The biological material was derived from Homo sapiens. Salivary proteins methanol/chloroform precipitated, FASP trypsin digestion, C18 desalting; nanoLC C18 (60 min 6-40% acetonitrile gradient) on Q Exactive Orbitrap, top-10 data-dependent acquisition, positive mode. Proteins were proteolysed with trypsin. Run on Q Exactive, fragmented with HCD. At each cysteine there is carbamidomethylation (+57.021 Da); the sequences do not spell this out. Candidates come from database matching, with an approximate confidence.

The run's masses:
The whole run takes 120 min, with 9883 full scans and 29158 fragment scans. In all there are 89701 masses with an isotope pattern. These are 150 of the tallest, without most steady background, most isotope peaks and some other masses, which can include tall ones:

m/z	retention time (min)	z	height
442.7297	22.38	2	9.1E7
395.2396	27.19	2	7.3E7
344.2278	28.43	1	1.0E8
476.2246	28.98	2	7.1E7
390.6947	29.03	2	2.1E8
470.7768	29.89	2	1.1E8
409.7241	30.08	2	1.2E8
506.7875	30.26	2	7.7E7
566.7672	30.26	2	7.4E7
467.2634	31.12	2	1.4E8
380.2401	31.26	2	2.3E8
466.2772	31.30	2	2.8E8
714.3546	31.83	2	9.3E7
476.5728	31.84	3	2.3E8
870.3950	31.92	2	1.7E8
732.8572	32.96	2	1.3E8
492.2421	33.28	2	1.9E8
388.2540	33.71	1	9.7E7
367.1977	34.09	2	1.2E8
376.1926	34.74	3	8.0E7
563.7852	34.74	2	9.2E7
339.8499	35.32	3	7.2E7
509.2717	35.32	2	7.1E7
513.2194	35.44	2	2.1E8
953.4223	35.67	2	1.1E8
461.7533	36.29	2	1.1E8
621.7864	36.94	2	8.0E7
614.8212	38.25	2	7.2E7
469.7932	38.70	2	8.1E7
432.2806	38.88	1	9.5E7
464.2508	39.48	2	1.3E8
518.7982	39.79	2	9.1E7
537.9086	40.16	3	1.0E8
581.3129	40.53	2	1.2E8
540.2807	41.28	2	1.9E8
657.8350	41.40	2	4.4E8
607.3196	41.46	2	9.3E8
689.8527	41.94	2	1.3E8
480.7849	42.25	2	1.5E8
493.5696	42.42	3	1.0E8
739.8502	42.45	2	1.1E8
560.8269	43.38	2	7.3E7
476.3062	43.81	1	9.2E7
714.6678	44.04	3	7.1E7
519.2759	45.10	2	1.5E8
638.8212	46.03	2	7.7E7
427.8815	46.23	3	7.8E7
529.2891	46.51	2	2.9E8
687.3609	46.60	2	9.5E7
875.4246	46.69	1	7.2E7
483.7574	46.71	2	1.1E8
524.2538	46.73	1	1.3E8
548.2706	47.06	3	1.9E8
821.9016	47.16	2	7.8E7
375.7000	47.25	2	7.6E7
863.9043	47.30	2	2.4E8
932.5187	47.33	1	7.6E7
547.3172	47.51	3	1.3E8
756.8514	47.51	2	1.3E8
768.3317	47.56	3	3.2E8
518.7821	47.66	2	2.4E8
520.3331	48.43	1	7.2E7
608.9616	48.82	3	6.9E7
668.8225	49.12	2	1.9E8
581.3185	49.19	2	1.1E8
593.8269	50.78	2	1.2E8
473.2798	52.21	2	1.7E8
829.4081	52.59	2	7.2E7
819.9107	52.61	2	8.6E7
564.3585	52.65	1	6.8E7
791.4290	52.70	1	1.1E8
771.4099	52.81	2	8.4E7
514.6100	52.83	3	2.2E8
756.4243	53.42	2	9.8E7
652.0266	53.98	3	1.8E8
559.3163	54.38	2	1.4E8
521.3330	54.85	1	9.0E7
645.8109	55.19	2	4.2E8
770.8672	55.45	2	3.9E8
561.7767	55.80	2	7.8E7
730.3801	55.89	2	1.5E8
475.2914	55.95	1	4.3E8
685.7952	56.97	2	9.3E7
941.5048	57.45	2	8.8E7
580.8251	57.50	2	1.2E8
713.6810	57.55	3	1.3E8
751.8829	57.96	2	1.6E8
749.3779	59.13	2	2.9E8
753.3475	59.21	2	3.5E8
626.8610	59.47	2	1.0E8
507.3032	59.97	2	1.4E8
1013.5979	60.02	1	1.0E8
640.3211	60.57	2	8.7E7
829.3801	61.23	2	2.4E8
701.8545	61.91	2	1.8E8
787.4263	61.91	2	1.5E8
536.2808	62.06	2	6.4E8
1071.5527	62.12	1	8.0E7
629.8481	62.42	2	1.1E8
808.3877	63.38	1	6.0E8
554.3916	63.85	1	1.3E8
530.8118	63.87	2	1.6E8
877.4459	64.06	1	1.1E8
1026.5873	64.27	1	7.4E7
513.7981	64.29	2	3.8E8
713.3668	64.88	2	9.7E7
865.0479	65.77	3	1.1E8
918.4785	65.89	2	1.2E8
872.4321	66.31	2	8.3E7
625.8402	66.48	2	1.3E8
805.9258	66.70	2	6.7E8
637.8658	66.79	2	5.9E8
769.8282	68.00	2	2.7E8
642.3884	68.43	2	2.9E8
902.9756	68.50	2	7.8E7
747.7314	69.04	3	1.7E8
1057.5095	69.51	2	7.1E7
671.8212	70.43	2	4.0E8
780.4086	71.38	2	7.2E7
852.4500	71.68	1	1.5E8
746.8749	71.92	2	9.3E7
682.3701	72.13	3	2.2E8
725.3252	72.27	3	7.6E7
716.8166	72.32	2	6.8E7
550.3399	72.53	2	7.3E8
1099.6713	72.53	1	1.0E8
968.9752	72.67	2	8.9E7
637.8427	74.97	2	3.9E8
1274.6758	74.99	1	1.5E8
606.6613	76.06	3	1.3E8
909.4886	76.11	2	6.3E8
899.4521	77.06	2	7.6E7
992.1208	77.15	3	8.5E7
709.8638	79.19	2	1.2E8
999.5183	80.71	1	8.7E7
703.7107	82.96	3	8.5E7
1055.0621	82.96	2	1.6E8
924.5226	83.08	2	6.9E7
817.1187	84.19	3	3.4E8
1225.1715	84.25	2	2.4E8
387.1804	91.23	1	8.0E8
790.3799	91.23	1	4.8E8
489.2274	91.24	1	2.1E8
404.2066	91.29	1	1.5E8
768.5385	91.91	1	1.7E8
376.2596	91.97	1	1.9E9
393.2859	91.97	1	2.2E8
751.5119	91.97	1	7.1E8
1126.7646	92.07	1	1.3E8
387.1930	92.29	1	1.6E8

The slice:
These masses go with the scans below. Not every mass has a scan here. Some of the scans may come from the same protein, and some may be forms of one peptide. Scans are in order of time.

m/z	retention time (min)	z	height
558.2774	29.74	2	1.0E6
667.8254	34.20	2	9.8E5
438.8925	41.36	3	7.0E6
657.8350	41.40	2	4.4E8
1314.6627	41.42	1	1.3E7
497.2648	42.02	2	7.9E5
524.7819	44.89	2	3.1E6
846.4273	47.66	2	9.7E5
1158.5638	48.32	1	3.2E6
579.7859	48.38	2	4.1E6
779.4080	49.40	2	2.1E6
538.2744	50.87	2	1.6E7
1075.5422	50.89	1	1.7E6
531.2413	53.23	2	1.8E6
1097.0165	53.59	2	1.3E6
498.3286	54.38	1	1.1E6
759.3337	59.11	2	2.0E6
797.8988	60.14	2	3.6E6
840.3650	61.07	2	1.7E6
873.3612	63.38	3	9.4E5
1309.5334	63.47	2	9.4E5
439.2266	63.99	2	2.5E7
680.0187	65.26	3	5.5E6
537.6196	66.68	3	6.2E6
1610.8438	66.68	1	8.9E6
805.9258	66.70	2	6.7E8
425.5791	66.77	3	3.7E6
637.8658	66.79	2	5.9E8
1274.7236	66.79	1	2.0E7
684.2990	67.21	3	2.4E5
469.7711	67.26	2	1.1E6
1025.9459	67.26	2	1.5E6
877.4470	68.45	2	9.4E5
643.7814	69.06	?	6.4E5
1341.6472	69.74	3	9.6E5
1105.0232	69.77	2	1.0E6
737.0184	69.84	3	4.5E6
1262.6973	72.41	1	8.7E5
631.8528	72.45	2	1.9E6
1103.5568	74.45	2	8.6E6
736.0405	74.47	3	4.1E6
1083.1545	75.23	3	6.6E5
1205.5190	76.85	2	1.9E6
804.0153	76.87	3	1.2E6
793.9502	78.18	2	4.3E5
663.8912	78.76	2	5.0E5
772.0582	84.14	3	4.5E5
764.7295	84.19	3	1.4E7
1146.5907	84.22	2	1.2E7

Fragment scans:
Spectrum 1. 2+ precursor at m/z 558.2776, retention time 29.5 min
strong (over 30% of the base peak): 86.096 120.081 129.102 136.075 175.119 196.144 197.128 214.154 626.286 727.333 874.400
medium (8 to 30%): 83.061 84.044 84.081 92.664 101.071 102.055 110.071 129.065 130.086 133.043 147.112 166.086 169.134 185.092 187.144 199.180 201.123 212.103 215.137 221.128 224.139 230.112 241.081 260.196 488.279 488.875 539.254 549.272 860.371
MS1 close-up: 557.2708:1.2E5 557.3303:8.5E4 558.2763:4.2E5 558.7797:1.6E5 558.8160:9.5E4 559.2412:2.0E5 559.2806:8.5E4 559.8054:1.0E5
Suggested sequence: QIFTSSYNR [almost certain]
From: Scavenger receptor cysteine-rich domain-containing protein DMBT1 (DMBT1, Q9UGM3)
Peak assignments: F immonium = 120.081; y7+ = 874.400; a2+ = 214.154; L/I immonium = 86.096; y6+ = 727.333; Y immonium = 136.075; y5+ = 626.286; y1+ = 175.119; b2-H2O+ = 224.139; Q-NH3 immonium = 84.044; y4+ = 539.254; a1+ = 101.071; prec-H2O++ = 549.272

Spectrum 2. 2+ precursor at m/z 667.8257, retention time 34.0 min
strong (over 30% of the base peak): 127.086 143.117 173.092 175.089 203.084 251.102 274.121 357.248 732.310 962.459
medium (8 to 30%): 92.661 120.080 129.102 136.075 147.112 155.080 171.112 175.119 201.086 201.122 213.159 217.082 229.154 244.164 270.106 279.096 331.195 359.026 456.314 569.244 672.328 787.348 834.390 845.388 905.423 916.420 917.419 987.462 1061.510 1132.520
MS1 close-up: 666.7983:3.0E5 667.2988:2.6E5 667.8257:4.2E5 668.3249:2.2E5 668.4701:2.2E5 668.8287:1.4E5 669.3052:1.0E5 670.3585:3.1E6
Suggested sequence: AMAVGATECISPK [almost certain]
From: All-trans-retinol dehydrogenase [NAD(+)] ADH7 (ADH7, P40394)
Peak assignments: b2+ = 203.084; y9+ = 962.459; b3+ = 274.121; a2+ = 175.089; y2+ = 244.164; y3+ = 331.195; y1-H2O+ = 129.102; y7+ = 834.390; y1+ = 147.112; y8+ = 905.423; y10+ = 1061.510

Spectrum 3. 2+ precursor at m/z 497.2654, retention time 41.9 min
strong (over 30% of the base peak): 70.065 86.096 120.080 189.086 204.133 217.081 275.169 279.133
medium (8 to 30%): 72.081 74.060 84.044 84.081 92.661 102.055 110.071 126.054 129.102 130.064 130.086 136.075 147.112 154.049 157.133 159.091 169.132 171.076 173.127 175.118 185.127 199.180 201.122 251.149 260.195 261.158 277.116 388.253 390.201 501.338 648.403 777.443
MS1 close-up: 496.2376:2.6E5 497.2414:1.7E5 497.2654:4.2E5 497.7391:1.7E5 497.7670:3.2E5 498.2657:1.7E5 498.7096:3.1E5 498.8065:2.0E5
Suggested sequence: SEEFLIAGK [almost certain]
From: Metalloproteinase inhibitor 1 (TIMP1, P01033)
Peak assignments: L/I immonium = 86.096; a2+ = 189.086; y3+ = 275.169; b2+ = 217.081; y2+ = 204.133; F immonium = 120.080; y1-H2O+ = 129.102; y1+ = 147.112; K-NH3 immonium = 84.081; FL internal = 261.158; y4+ = 388.253; E immonium = 102.055; y7+ = 777.443; E-H2O immonium = 84.044; IA-CO internal = 157.133; IA internal = 185.127; EF internal = 277.116; y1-NH3+ = 130.086; EFL internal = 390.201; y5+ = 501.338; y6+ = 648.403

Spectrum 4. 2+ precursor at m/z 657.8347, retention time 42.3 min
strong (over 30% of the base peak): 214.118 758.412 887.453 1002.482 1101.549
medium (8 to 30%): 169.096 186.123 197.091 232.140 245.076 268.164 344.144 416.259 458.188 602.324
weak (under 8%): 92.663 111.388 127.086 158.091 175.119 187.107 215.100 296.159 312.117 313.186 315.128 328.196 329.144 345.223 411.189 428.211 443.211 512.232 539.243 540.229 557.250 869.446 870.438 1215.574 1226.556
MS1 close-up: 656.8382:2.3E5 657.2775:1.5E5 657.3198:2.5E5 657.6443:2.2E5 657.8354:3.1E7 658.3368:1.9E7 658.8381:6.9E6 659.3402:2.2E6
Suggested sequence: VNVDEVGGEALGR [almost certain]
From: Hemoglobin subunit beta (HBB, P68871) (or a close relative)
Peak assignments: b2+ = 214.118; y10+ = 1002.482; y8+ = 758.412; y9+ = 887.453; y11+ = 1101.549; a2+ = 186.123; b2-NH3+ = 197.091; y6+ = 602.324; VDE internal = 344.144; NVDE internal = 458.188; y4+ = 416.259; DE internal = 245.076; y2+ = 232.140; y9-H2O+ = 869.446; y1+ = 175.119; b3+ = 313.186; VD internal = 215.100; NVD internal = 329.144; b4+ = 428.211; b4-NH3+ = 411.189; y3+ = 345.223; GGEA internal = 315.128; VDEV internal = 443.211; y1-NH3+ = 158.091; b5+ = 557.250; b5-NH3+ = 540.229; y3-NH3+ = 328.196; b3-NH3+ = 296.159; VD-CO internal = 187.107; b5-H2O+ = 539.243

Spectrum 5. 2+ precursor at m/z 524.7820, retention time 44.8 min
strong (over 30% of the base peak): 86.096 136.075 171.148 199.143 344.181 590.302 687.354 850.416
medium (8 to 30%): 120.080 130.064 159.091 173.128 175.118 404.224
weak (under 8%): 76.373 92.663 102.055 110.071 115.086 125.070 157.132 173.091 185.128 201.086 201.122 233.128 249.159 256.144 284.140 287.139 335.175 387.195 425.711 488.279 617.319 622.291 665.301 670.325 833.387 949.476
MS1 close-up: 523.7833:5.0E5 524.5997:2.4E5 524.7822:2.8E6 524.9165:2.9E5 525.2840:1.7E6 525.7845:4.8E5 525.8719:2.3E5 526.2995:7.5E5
Suggested sequence: VVYPWTQR [almost certain]
From: Hemoglobin subunit beta (HBB, P68871) (or a close relative)
Peak assignments: y5+ = 687.354; Y immonium = 136.075; a2+ = 171.148; b2+ = 199.143; y5++ = 344.181; y6+ = 850.416; y4+ = 590.302; y3+ = 404.224; y1+ = 175.118; W immonium = 159.091; PW internal = 284.140; y6++ = 425.711; y6-NH3+ = 833.387; y5-NH3+ = 670.325; PW-CO internal = 256.144; y5-H2O++ = 335.175; y7+ = 949.476; y3-NH3+ = 387.195; y4-NH3++ = 287.139

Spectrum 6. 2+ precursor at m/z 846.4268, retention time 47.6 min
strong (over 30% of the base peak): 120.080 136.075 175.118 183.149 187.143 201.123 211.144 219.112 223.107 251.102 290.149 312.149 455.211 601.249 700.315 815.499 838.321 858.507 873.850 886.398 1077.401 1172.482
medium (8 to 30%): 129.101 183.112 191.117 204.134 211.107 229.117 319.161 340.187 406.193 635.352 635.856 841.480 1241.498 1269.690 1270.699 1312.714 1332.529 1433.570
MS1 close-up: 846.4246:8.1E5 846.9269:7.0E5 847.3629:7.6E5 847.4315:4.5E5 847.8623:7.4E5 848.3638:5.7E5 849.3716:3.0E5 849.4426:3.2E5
Suggested sequence: SYEPLEDPGVK(carb)SVTK [less likely]; SYEPLEDPGVKSVTK(carb) [less likely]
Positional isomers that this scan does not fully resolve.
From: Transaldolase (TALDO1, P37837), if the peptide is right
Peak assignments (top candidate): a2+ = 223.107; y8+ = 858.507; b2+ = 251.102; Y immonium = 136.075; y12+ = 1312.714; y8-NH3+ = 841.480; y1-H2O+ = 129.101

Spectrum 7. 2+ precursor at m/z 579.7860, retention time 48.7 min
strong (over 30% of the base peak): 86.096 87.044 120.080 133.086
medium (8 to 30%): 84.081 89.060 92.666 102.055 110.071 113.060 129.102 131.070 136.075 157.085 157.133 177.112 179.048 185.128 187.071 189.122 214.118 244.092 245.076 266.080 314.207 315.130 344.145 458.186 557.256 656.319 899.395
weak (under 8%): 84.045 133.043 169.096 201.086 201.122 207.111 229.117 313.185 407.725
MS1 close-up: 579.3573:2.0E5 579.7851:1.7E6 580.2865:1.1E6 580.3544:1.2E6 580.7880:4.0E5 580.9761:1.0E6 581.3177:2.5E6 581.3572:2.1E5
Against scan 4, this peptide measures about 156.10 Da lighter. The peaks in common include that scan's b2+, b3+ and b5+. Moved by the same mass: scan 4's y3+ to 189.122 (y2+ here).
Suggested sequence: VNVDEVGGEALG [almost certain]
From: Hemoglobin subunit beta (HBB, P68871) (or a close relative)
Peak assignments: L/I immonium = 86.096; b2+ = 214.118; y2+ = 189.122; GGE internal = 244.092; b5+ = 557.256; VDE internal = 344.145; E immonium = 102.055; NVDE internal = 458.186; GGEA internal = 315.130; b6+ = 656.319; b9+ = 899.395; b3+ = 313.185; E-H2O immonium = 84.045

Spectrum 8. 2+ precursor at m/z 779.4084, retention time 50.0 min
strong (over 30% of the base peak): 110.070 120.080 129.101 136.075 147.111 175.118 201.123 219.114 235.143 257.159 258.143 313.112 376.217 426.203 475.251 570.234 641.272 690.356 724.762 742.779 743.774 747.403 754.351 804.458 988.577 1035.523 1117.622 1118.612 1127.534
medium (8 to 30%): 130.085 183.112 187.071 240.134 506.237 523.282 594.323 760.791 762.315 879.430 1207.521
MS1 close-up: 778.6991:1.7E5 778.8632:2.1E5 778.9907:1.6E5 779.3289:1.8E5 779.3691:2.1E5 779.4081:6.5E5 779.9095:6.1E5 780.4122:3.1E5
Suggested sequence: M(ox)VGHEALPLAFTQK [highly likely]
From: Immunoglobulin heavy constant alpha 1 (IGHA1, P01876) (or a close relative)
Peak assignments: y7+ = 804.458; b7+ = 754.351; y2-NH3+ = 258.143; y3+ = 376.217; y9+ = 988.577; F immonium = 120.080; y1-H2O+ = 129.101; a2+ = 219.114; b7-CH4SO+ = 690.356; b6+ = 641.272; prec-CH4SO++ = 747.403; y10+ = 1117.622; b10+ = 1035.523; b8++ = 426.203; b5+ = 570.234; y1+ = 147.111; y2-H2O+ = 257.159; H immonium = 110.070; y1-NH3+ = 130.085; b2-CH4SO+ = 183.112; y4+ = 523.282; b3-CH4SO+ = 240.134; y5+ = 594.323; b5-CH4SO+ = 506.237

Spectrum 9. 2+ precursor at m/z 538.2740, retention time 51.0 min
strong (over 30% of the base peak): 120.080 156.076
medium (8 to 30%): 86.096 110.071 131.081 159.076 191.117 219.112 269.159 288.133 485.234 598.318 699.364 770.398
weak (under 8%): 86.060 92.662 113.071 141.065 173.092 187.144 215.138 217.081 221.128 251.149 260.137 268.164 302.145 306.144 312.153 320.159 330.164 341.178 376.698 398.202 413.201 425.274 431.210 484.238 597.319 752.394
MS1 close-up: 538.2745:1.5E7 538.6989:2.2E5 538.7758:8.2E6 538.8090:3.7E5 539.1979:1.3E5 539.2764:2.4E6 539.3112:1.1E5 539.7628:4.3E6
Suggested sequence: GTFATLSELH [almost certain]
From: Hemoglobin subunit beta (HBB, P68871) (or a close relative)
Peak assignments: F immonium = 120.080; y1+ = 156.076; b3-H2O+ = 288.133; y2+ = 269.159; y4+ = 485.234; y6+ = 699.364; H immonium = 110.071; y5+ = 598.318; FA-CO internal = 191.117; y7+ = 770.398; a2+ = 131.081; FA internal = 219.112; L/I immonium = 86.096; b2+ = 159.076; TL-CO internal = 187.144; b2-H2O+ = 141.065; y3+ = 398.202; y7-H2O+ = 752.394; b3+ = 306.144; SE internal = 217.081; LSE internal = 330.164; TL internal = 215.138; TLSE internal = 431.210; y2-H2O+ = 251.149; LSE-H2O internal = 312.153; TFA internal = 320.159; y6-H2O++ = 341.178; y7-H2O++ = 376.698; AT internal = 173.092

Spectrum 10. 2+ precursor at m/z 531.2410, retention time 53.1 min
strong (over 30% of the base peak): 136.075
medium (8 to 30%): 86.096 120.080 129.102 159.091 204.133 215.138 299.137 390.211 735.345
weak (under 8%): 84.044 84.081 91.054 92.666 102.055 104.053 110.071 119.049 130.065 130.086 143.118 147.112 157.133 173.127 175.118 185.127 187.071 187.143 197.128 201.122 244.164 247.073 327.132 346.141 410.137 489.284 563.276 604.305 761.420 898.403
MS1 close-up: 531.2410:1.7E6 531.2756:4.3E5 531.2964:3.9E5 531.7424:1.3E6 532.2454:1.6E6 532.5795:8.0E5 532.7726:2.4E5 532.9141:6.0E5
Suggested sequence: YYMDVWGK [almost certain]
From: Immunoglobulin mu heavy chain (P0DOX6)
Peak assignments: Y immonium = 136.075; a2+ = 299.137; y3+ = 390.211; y6+ = 735.345; y2+ = 204.133; W immonium = 159.091; y1-H2O+ = 129.102; y1+ = 147.112; K-NH3 immonium = 84.081; MDV internal = 346.141; MD internal = 247.073; y5+ = 604.305; y1-NH3+ = 130.086; y4+ = 489.284; YMD internal = 410.137; b2+ = 327.132; y7+ = 898.403; M immonium = 104.053

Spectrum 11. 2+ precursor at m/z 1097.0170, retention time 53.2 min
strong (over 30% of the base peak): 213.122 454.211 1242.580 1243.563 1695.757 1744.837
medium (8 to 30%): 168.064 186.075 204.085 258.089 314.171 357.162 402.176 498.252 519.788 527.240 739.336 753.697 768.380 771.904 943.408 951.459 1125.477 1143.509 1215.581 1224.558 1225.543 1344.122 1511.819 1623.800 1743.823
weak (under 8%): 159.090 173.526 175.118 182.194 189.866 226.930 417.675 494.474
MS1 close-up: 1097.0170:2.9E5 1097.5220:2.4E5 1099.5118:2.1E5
Suggested sequence: HYTNPSQDVTVPCPVPSTPP [highly likely]
From: Immunoglobulin heavy constant alpha 1 (IGHA1, P01876)
Peak assignments: y2+ = 213.122; b11+ = 1242.580; VPCP internal = 454.211; b15+ = 1695.757; y5+ = 498.252; b10+ = 1143.509; b11-H2O+ = 1224.558; b11-NH3+ = 1225.543; PC internal = 258.089; b10-H2O+ = 1125.477; y9+ = 951.459; y3+ = 314.171; b8+ = 943.408; VPC internal = 357.162; b3+ = 402.176

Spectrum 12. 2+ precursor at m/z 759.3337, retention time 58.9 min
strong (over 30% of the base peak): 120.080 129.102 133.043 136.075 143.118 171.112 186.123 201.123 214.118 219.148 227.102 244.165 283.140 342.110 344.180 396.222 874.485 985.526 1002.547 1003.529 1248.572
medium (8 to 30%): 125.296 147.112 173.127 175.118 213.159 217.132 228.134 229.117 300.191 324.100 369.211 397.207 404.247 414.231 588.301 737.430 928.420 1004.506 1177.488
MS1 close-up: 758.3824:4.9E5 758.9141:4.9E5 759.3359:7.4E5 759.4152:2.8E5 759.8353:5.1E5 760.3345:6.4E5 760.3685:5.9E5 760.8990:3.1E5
Suggested sequence: NVSLVMSDTAGTCY [about even]
From: Immunoglobulin mu heavy chain (P0DOX6), if the peptide is right
Peak assignments: Y immonium = 136.075; a2+ = 186.123; b2+ = 214.118; y2+ = 342.110; b3-H2O+ = 283.140; b4-H2O+ = 396.222; C(cam) immonium = 133.043; VSL internal = 300.191; b4-NH3+ = 397.207; y2-H2O+ = 324.100; b4+ = 414.231

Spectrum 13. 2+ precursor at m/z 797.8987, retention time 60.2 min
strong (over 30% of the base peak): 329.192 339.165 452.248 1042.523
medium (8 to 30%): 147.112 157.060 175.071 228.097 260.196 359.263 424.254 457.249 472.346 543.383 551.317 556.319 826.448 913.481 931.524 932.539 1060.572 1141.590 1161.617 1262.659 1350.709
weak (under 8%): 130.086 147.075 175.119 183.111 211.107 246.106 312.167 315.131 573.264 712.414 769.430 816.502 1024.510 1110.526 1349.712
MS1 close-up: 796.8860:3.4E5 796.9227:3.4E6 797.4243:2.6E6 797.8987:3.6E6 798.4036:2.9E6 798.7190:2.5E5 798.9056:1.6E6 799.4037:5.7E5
Suggested sequence: SSASTTEDCIALVLK [highly likely]
From: Lactotransferrin (LTF, P02788)
Peak assignments: b3-H2O+ = 228.097; y10+ = 1161.617; y8+ = 931.524; y2+ = 260.196; y9+ = 1060.572; b2-H2O+ = 157.060; y5+ = 543.383; y3+ = 359.263; y1+ = 147.112; b2+ = 175.071; y11+ = 1262.659; y4+ = 472.346; y12+ isotope = 1350.709; y7+ = 816.502; y12+ = 1349.712; b3+ = 246.106; y1-NH3+ = 130.086; b4-H2O+ = 315.131; a2+ = 147.075

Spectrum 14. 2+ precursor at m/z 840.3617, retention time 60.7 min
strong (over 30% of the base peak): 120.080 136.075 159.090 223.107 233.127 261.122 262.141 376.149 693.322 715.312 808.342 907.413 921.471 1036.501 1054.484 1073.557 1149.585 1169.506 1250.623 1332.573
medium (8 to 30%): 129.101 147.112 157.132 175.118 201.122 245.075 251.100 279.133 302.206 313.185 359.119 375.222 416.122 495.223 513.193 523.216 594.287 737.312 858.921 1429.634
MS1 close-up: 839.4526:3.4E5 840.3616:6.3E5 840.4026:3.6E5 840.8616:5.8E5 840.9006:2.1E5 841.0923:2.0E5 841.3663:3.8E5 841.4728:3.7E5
Suggested sequence: SYPYDFVDCSAIDK [highly likely]
From: Lactoperoxidase (LPO, P22079)
Peak assignments: a2+ = 223.107; YP-CO internal = 233.127; PYD internal = 376.149; y10+ = 1169.506; y7+ = 808.342; y11+ = 1332.573; Y immonium = 136.075; y8+ = 907.413; y9+ = 1054.484; y12++ = 715.312; y2+ = 262.141; YP internal = 261.122; y6+ = 693.322; F immonium = 120.080; y12+ = 1429.634; y1-H2O+ = 129.101; y3+ = 375.222; PYDF internal = 523.216; y1+ = 147.112; PYDFVD internal = 737.312; b2+ = 251.100

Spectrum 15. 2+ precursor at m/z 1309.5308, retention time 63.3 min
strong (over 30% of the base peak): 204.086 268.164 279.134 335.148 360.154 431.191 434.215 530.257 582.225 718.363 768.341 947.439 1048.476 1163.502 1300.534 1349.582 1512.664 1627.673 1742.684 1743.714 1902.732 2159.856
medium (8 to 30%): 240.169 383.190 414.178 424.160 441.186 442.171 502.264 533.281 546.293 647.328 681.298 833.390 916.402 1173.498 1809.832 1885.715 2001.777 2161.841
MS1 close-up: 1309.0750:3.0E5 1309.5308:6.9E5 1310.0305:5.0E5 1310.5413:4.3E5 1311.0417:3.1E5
Suggested sequence: QGSWGTVCDDYWDTNDANVVCR [almost certain]
From: Scavenger receptor cysteine-rich domain-containing protein DMBT1 (DMBT1, Q9UGM3)
Peak assignments: y15+ = 1902.732; y6+ = 718.363; y9+ = 1048.476; y10+ = 1163.502; y11+ = 1349.582; y12+ = 1512.664; y3+ = 434.215; y14+ = 1742.684; y13+ = 1627.673; y2+ = 335.148; y8+ = 947.439; prec-H2O++ = 1300.534; y18+ = 2159.856; y16+ = 2001.777; y7+ = 833.390; y15-NH3+ = 1885.715; y5+ = 647.328; y4+ = 533.281; b4-H2O+ = 441.186; b4-NH3+ = 442.171

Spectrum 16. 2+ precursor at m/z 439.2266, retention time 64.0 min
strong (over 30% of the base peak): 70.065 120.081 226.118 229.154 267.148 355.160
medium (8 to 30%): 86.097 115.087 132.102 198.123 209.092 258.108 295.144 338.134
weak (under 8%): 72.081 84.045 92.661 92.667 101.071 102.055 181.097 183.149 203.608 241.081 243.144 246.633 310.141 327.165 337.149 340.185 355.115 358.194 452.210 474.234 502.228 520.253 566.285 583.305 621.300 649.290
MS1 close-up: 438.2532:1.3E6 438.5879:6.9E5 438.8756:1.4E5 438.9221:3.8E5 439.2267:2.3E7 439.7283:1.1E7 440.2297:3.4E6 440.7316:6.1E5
Suggested sequence: none found

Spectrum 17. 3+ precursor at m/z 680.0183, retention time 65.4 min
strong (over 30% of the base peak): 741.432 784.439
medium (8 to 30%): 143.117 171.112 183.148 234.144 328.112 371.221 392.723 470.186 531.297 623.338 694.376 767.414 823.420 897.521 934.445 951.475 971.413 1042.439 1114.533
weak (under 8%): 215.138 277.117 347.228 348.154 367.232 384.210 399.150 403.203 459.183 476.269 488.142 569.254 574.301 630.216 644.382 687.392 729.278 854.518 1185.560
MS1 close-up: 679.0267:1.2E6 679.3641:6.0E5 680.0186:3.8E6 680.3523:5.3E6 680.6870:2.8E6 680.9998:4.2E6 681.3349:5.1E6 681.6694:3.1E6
Suggested sequence: ELGICPDDAAVIPIK(carb)NNR [about even]
From: Prolactin-inducible protein (PIP, P12273), if the peptide is right
Peak assignments: y6+ = 784.439; y6-NH3+ = 767.414; y6++ = 392.723; b10+ = 1042.439; y7+ = 897.521; PDDAA internal = 470.186; PDD internal = 328.112; b9+ = 971.413; PDDA internal = 399.150; CPDD internal = 488.142; y6-NH3++ = 384.210; y4+ = 574.301; y3+ = 403.203; a2+ = 215.138; y5+ = 687.392; PDDAAV internal = 569.254

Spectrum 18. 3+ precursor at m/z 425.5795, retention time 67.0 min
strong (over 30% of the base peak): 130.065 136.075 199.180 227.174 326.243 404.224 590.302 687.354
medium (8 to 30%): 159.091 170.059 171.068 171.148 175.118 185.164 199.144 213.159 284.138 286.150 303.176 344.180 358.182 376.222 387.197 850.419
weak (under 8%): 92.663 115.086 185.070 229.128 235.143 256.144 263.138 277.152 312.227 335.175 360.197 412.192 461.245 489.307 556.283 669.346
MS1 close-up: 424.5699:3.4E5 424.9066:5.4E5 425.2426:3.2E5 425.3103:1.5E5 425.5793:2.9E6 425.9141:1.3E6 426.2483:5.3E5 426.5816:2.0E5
Compared with scan 5, the neutral mass is about 226.17 Da heavier. Shared peaks include scan 5's y1+, y3+, y4+, y5+, y5++ and y6+.
Suggested sequence: LLVVYPWTQR [almost certain]
From: Hemoglobin subunit beta (HBB, P68871) (or a close relative)
Peak assignments: b2+ = 227.174; y3+ = 404.224; a2+ = 199.180; Y immonium = 136.075; y5+ = 687.354; b3+ = 326.243; y4+ = 590.302; W immonium = 159.091; y2+ = 303.176; y1+ = 175.118; VV-CO internal = 171.148; LV internal = 213.159; VV internal = 199.144; y5++ = 344.180; y3-NH3+ = 387.197; LV-CO internal = 185.164; y6+ = 850.419; PW internal = 284.138; y2-NH3+ = 286.150; PW-CO internal = 256.144; VY internal = 263.138; VY-CO internal = 235.143; y5-H2O+ = 669.346; LVV internal = 312.227; y5-H2O++ = 335.175

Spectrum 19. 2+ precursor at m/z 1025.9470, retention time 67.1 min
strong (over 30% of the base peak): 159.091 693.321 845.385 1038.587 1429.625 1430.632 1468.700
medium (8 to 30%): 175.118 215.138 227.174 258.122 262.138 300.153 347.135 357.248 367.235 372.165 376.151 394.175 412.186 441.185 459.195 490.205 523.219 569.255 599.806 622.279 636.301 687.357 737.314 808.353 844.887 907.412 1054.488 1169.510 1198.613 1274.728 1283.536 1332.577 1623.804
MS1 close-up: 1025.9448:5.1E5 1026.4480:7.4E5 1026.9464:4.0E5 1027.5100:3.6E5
Compared with scan 14, the neutral mass is about 371.17 Da heavier. Shared peaks include scan 14's y2+, y6+, y7+, y8+, y9+, y10+, y11+ and y12+.
Suggested sequence: WANSYPYDFVDCSAIDK [almost certain]
From: Lactoperoxidase (LPO, P22079)
Peak assignments: y12+ isotope = 1430.632; y12+ = 1429.625; W immonium = 159.091; y6+ = 693.321; y7+ = 808.353; b2+ = 258.122; y10+ = 1169.510; PYDF internal = 523.219; PYD internal = 376.151; b3+ = 372.165; AID internal = 300.153; y9+ = 1054.488; b4-H2O+ = 441.185; y8+ = 907.412; y11+ = 1332.577; y2+ = 262.138; b4+ = 459.195; PYDFVD internal = 737.314

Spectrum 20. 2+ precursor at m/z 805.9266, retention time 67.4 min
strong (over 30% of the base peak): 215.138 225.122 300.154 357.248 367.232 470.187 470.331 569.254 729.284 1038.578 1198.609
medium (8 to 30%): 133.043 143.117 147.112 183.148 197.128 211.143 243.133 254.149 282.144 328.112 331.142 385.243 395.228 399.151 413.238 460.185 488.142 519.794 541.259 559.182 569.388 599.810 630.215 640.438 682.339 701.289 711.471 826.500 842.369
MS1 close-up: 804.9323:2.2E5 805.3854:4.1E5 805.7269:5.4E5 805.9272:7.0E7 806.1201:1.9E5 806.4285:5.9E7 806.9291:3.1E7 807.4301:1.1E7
Suggested sequence: ELGICPDDAAVIPIK [almost certain]
From: Prolactin-inducible protein (PIP, P12273)
Peak assignments: y3+ = 357.248; y10+ = 1038.578; PDDAAV internal = 569.254; b2-H2O+ = 225.122; b3+ = 300.154; y11+ = 1198.609; a2+ = 215.138; PDDAA internal = 470.187; y4+ = 470.331; C(cam) immonium = 133.043; PDD internal = 328.112; IP-CO internal = 183.148; b2+ = 243.133; y11++ = 599.810; y1+ = 147.112; a4+ = 385.243; b3-H2O+ = 282.144; PDDA internal = 399.151; IP internal = 211.143; b4-H2O+ = 395.228; GIC internal = 331.142; CPDD internal = 488.142; y7+ = 711.471; y8+ = 826.500; y6+ = 640.438; y10++ = 519.794; b4+ = 413.238

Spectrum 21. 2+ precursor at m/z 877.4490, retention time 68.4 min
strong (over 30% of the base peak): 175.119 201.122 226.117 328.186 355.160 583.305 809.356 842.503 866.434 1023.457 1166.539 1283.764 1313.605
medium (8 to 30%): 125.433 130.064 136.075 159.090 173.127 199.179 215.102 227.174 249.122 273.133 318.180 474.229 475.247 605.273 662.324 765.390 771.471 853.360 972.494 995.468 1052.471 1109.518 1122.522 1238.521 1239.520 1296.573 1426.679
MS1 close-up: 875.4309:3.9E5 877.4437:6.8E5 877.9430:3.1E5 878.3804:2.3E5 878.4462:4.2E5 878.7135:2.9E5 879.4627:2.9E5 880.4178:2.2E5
Suggested sequence: VDILFGNETEAATFAR [highly likely]
From: Adenosine kinase (ADK, P55263)
Peak assignments: y11+ = 1166.539; y12+ = 1313.605; b3+ = 328.186; y1+ = 175.119; y8+ = 866.434; y10+ = 1109.518; b2+ = 215.102; y7+ = 765.390; y9+ = 995.468; y12-NH3+ = 1296.573; LFG internal = 318.180; y13+ = 1426.679

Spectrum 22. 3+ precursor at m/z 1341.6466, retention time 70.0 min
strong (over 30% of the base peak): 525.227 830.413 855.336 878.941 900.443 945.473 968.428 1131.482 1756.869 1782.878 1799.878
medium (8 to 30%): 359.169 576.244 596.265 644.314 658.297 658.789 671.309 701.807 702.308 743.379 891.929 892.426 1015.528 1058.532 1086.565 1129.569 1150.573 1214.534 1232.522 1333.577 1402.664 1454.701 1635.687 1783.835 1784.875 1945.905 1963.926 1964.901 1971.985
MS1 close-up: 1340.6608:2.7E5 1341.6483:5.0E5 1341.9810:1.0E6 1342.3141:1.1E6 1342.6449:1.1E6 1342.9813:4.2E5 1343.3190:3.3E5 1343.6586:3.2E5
Suggested sequence: NFPPSQDASGDLYTTSSQLTLPATQCLAGK(carb)SVTCHVK [about even]
From: Immunoglobulin heavy constant alpha 1 (IGHA1, P01876), if the peptide is right
Peak assignments: y16+ = 1799.878; y16++ = 900.443; y7+ = 830.413; PPSQD internal = 525.227; y9+ = 1058.532; y5+ = 644.314; b3+ = 359.169; y16-NH3++ isotope = 892.426; y10+ = 1129.569; PPSQDA internal = 596.265; y16-NH3++ = 891.929; b6+ = 671.309; y6+ = 743.379

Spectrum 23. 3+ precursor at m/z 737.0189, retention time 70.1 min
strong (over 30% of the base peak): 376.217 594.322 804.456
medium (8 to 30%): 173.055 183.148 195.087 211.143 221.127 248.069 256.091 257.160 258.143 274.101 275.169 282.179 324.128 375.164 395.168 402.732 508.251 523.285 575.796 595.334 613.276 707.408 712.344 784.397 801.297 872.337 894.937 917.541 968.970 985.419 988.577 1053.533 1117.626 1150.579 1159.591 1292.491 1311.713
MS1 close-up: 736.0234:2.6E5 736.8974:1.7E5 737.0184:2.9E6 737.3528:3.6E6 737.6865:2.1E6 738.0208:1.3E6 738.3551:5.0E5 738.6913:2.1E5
Relative to scan 8, this peptide measures about 651.23 Da heavier. Shared peaks include scan 8's y3+, y4+, y5+, y7+, y9+ and y10+. Moved by the same mass: scan 8's b6+ to 1292.491 (b12+ here).
Suggested sequence: GDTFSCMVGHEALPLAFTQK [almost certain]
From: Immunoglobulin heavy constant alpha 1 (IGHA1, P01876)
Peak assignments: y7+ = 804.456; y3+ = 376.217; y5+ = 594.322; y4+ = 523.285; b3+ = 274.101; y16++ = 894.937; b3-H2O+ = 256.091; ALP internal = 282.179; LP-CO internal = 183.148; y2-NH3+ = 258.143; y9+ = 988.577; y6+ = 707.408; y7++ = 402.732; y10+ = 1117.626; y8+ = 917.541; SC internal = 248.069; LP internal = 211.143; GHE internal = 324.128; GHEA internal = 395.168; b12+ = 1292.491; GH internal = 195.087; b2+ = 173.055; y2-H2O+ = 257.160; y2+ = 275.169

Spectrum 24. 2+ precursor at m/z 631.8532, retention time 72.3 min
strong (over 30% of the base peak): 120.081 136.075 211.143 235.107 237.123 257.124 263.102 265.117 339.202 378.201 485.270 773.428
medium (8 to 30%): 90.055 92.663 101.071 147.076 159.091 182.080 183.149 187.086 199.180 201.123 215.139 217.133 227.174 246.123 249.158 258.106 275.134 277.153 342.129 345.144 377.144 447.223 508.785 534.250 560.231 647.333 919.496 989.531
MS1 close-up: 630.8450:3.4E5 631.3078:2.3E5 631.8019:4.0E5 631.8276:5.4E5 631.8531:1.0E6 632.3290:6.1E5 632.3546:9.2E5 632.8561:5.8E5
Suggested sequence: TYLISSIPLQGA [almost certain]
From: Prolactin-inducible protein (PIP, P12273)
Peak assignments: Y immonium = 136.075; b2+ = 265.117; a2+ = 237.123; PLQ internal = 339.202; b3+ = 378.201; y3-H2O+ = 257.124; y5+ = 485.270; Q immonium = 101.071; y2+ = 147.076; y3+ = 275.134; y3-NH3+ = 258.106; y1+ = 90.055; b6-H2O+ = 647.333

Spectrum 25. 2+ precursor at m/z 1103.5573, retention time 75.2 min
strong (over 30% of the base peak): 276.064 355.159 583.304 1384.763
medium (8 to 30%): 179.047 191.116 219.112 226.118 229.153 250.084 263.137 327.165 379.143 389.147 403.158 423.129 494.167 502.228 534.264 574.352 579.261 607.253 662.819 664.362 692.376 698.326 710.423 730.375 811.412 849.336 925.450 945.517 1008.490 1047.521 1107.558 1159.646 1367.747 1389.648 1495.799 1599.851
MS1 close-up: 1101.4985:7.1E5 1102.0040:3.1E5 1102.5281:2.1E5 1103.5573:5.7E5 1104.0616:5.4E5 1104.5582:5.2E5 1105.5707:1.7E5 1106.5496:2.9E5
Suggested sequence: AFCDLSQPQTLEELNTVLK [highly likely]
From: Lactoperoxidase (LPO, P22079)
Peak assignments: y12+ = 1384.763; b4+ = 494.167; y14+ = 1599.851; CDL internal = 389.147; a5+ = 579.261; b5+ = 607.253; FCD internal = 423.129; b3+ = 379.143; y13-NH3+ = 1495.799; y10+ = 1159.646; a2+ = 191.116; y5+ = 574.352; y12-NH3+ = 1367.747; PQT internal = 327.165; y8+ = 945.517; b2+ = 219.112

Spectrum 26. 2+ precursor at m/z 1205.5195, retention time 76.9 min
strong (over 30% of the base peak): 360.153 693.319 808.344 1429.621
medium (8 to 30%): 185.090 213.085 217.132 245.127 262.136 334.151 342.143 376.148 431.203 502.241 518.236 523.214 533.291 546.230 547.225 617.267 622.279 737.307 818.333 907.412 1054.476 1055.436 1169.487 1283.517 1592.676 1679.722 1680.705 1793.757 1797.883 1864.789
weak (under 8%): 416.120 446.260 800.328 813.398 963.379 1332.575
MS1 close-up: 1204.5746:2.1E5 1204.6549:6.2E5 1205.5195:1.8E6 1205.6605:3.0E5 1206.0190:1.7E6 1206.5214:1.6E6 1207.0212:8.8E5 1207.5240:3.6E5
Relative to scan 19, this peptide measures about 359.15 Da heavier. The peaks in common include that scan's y2+, y6+, y7+, y8+, y9+, y11+ and y12+. Moved by the same mass: that scan's b2+ to 617.267 (b5+ here), b4+ to 818.333 (b7+ here).
Suggested sequence: DPFWANSYPYDFVDCSAIDK [almost certain]
From: Lactoperoxidase (LPO, P22079)
Peak assignments: y12+ = 1429.621; b3+ = 360.153; y7+ = 808.344; y6+ = 693.319; b5+ = 617.267; y9+ = 1054.476; y13+ = 1592.676; b4+ = 546.230; PF internal = 245.127; a4+ = 518.236; b2+ = 213.085; y16+ = 1864.789; PYD internal = 376.148; PF-CO internal = 217.132; PYDFVD internal = 737.307; PFWA internal = 502.241; PFW internal = 431.203; y14+ = 1679.722; y15+ = 1793.757; y8+ = 907.412; PYDFV internal = 622.279; PYDF internal = 523.214; a2+ = 185.090; y5+ = 533.291; b7+ = 818.333; b3-H2O+ = 342.143; FW internal = 334.151; y2+ = 262.136; b7-H2O+ = 800.328; y4+ = 446.260; y11+ = 1332.575

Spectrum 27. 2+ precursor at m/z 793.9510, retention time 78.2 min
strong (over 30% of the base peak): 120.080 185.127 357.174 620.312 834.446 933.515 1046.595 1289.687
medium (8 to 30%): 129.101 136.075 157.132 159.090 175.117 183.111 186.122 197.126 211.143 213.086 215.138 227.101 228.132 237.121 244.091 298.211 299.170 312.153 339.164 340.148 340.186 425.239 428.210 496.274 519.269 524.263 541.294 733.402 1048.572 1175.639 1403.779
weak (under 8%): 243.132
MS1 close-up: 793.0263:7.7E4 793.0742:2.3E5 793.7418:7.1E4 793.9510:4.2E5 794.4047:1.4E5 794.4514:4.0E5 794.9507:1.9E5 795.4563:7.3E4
Suggested sequence: LALNELVTLTCLAR [almost certain]
From: Immunoglobulin heavy constant alpha 1 (IGHA1, P01876) (or a close relative)
Peak assignments: y7+ = 834.446; y8+ = 933.515; y9+ = 1046.595; y11+ = 1289.687; b2+ = 185.127; LNE internal = 357.174; y5+ = 620.312; y10+ = 1175.639; y6+ = 733.402; LN internal = 228.132; NE internal = 244.091; y1+ = 175.117; ALNE internal = 428.210; b5+ = 541.294; a2+ = 157.132; y4+ = 519.269; ALN internal = 299.170; b5-NH3+ = 524.263; TL-H2O internal = 197.126; b3+ = 298.211; LNE-H2O internal = 339.164; TL internal = 215.138; EL internal = 243.132

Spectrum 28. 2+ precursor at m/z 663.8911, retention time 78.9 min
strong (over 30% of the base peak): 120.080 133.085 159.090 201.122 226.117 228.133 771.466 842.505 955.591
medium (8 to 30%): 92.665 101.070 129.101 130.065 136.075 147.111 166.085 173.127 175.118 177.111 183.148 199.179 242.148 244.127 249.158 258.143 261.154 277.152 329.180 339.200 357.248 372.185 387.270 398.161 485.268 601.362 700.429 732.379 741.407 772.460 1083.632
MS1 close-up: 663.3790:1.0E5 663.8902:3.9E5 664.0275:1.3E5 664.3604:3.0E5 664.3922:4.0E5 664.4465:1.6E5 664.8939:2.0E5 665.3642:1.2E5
Suggested sequence: (carb)-TVQIAAVVDVIR [highly likely]
From: Prolactin-inducible protein (PIP, P12273)
Peak assignments: y8+ = 842.505; b2-H2O+ = 226.117; y9+ = 955.591; y7+ = 771.466; b3+ = 372.185; y3+ = 387.270; y6+ = 700.429; y5+ = 601.362; b2+ = 244.127; Q immonium = 101.070; y1+ = 175.118; AAV internal = 242.148; b4+ = 485.268

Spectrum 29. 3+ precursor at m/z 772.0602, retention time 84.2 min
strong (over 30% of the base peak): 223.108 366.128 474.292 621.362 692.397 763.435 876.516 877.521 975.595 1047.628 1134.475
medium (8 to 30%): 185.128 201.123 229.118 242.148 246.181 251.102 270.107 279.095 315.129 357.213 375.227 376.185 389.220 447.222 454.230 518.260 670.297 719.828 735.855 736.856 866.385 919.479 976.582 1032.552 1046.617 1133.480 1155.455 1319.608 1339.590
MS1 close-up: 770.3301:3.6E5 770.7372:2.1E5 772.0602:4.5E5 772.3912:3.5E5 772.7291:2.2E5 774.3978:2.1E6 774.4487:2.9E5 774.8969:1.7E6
Suggested sequence: SYDIAQDAPDGLAVLAAFVEVK with a sodium ion in place of a proton (+21.982 Da) (unlocalised) [highly likely]
From: Carbonic anhydrase 6 (CA6, P23280)
Peak assignments: b3+ = 366.128; y7+ = 763.435; y8+ isotope = 877.521; y8+ = 876.516; y6+ = 692.397; a2+ = 223.108; y9+ = 975.595; y10+ isotope = 1047.628; y4+ = 474.292; y5+ = 621.362; y2+ = 246.181; y10+ = 1046.617; b2+ = 251.102; b11+ = 1155.455; DI-CO internal = 201.123; y3+ = 375.227; DI internal = 229.118; y3-H2O+ = 357.213; b13+ = 1339.590; AQD internal = 315.129; IA internal = 185.128; AAFV internal = 389.220; AFVE internal = 447.222; YD internal = 279.095; FVE internal = 376.185; GLA internal = 242.148

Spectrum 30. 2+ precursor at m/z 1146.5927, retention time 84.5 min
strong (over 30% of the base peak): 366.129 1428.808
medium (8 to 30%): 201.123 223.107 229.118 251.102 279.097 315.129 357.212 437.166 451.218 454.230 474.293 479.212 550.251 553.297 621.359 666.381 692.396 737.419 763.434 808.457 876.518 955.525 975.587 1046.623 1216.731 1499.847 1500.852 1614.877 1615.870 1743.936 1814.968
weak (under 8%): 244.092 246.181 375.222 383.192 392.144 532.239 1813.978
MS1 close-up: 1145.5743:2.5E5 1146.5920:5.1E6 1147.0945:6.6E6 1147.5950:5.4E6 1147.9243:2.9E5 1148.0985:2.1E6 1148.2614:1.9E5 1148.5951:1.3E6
Relative to scan 29, the neutral mass is about 21.99 Da lighter. Recurring here: that scan's y3+, y4+, y5+, y6+, y7+, y8+, y9+ and y10+.
Suggested sequence: SYDIAQDAPDGLAVLAAFVEVK [almost certain]
From: Carbonic anhydrase 6 (CA6, P23280)
Peak assignments: b3+ = 366.129; y14+ = 1428.808; a2+ = 223.107; y6+ = 692.396; b2+ = 251.102; y8+ = 876.518; y7+ = 763.434; y16+ isotope = 1615.870; y15+ isotope = 1500.852; y15+ = 1499.847; AQD internal = 315.129; y5+ = 621.359; y10+ = 1046.623; PDGLAV internal = 553.297; y16+ = 1614.877; PDGLA internal = 454.230; b5+ = 550.251; a4+ = 451.218; b4+ = 479.212; DI-CO internal = 201.123; y12+ = 1216.731; y9+ = 975.587; y13++ = 666.381; y4+ = 474.293; DI internal = 229.118; y18+ isotope = 1814.968; YD internal = 279.097; y3-H2O+ = 357.212; y2+ = 246.181; y18+ = 1813.978; y3+ = 375.222; b5-H2O+ = 532.239; QD internal = 244.092; PDGL internal = 383.192

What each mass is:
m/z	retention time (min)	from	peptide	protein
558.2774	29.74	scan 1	QIFTSSYNR	DMBT1
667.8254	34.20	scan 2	AMAVGATECISPK	ADH7
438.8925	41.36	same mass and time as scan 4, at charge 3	VNVDEVGGEALGR	HBB (or a close relative)
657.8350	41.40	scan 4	VNVDEVGGEALGR	HBB (or a close relative)
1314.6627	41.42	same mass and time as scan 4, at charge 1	VNVDEVGGEALGR	HBB (or a close relative)
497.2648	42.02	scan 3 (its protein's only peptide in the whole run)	SEEFLIAGK	TIMP1 (rests on one peptide)
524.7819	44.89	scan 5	VVYPWTQR	HBB (or a close relative)
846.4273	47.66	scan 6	SYEPLEDPGVK(carb)SVTK (only a guess)	TALDO1, if the peptide is right
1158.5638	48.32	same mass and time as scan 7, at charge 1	VNVDEVGGEALG	HBB (or a close relative)
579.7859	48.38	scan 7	VNVDEVGGEALG	HBB (or a close relative)
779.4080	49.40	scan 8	M(ox)VGHEALPLAFTQK	IGHA1 (or a close relative)
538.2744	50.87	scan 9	GTFATLSELH	HBB (or a close relative)
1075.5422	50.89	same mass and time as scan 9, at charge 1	GTFATLSELH	HBB (or a close relative)
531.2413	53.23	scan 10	YYMDVWGK	Immunoglobulin mu heavy chain (P0DOX6)
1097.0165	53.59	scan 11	HYTNPSQDVTVPCPVPSTPP	IGHA1
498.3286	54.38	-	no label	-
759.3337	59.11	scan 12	NVSLVMSDTAGTCY (uncertain)	Immunoglobulin mu heavy chain (P0DOX6), if the peptide is right
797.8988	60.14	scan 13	SSASTTEDCIALVLK	LTF
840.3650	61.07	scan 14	SYPYDFVDCSAIDK	LPO
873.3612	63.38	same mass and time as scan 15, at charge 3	QGSWGTVCDDYWDTNDANVVCR	DMBT1
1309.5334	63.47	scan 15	QGSWGTVCDDYWDTNDANVVCR	DMBT1
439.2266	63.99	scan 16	no label	-
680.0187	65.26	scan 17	ELGICPDDAAVIPIK(carb)NNR (only a guess)	PIP, if the peptide is right
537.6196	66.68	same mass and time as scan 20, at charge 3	ELGICPDDAAVIPIK	PIP
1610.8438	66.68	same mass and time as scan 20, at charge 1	ELGICPDDAAVIPIK	PIP
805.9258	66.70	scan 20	ELGICPDDAAVIPIK	PIP
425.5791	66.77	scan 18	LLVVYPWTQR	HBB (or a close relative)
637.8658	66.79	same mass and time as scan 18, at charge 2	LLVVYPWTQR	HBB (or a close relative)
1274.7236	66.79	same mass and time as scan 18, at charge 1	LLVVYPWTQR	HBB (or a close relative)
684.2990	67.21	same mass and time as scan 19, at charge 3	WANSYPYDFVDCSAIDK	LPO
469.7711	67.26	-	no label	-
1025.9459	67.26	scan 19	WANSYPYDFVDCSAIDK	LPO
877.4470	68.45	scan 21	VDILFGNETEAATFAR	ADK
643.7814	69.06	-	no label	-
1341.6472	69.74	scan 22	NFPPSQDASGDLYTTSSQLTLPATQCLAGK(carb)SVTCHVK (only a guess)	IGHA1, if the peptide is right
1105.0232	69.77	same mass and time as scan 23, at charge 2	GDTFSCMVGHEALPLAFTQK	IGHA1
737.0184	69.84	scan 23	GDTFSCMVGHEALPLAFTQK	IGHA1
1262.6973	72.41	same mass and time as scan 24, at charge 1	TYLISSIPLQGA	PIP
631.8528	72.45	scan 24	TYLISSIPLQGA	PIP
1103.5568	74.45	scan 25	AFCDLSQPQTLEELNTVLK	LPO
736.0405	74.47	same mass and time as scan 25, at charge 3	AFCDLSQPQTLEELNTVLK	LPO
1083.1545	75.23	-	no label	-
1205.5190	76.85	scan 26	DPFWANSYPYDFVDCSAIDK	LPO
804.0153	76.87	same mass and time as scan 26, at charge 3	DPFWANSYPYDFVDCSAIDK	LPO
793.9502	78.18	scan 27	LALNELVTLTCLAR	IGHA1 (or a close relative)
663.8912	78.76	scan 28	(carb)-TVQIAAVVDVIR	PIP
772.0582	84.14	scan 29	SYDIAQDAPDGLAVLAAFVEVK + a sodium ion in place of a proton (+21.982 Da) (site open)	CA6
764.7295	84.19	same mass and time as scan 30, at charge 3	SYDIAQDAPDGLAVLAAFVEVK	CA6
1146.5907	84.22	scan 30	SYDIAQDAPDGLAVLAAFVEVK	CA6

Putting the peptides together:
- Scans 1 and 15: 2 peptides of Scavenger receptor cysteine-rich domain-containing protein DMBT1 (DMBT1, Q9UGM3). These scans cover residues 1527-1548 and 1846-1854 of its 2413 residues.
- Scans 4, 5, 7, 9 and 18: 5 peptides of Hemoglobin subunit beta (HBB, P68871). These scans cover residues 19-41 and 84-93 of its 147 residues. 2 of the peptides could also come from a close relative.
- Scans 8, 11, 23 and 27: 4 peptides of Immunoglobulin heavy constant alpha 1 (IGHA1, P01876). These scans cover residues 89-108, 240-253 and 308-327 of its 398 residues. 2 of the peptides could also come from a close relative. Scan 22 may belong here too.
- Scans 14, 19, 25 and 26: 4 peptides of Lactoperoxidase (LPO, P22079). These scans cover residues 571-589 and 682-701 of its 712 residues.
- Scans 20, 24 and 28: 3 peptides of Prolactin-inducible protein (PIP, P12273). These scans cover residues 70-81 and 107-133 of its 146 residues. Scan 17 may belong here too.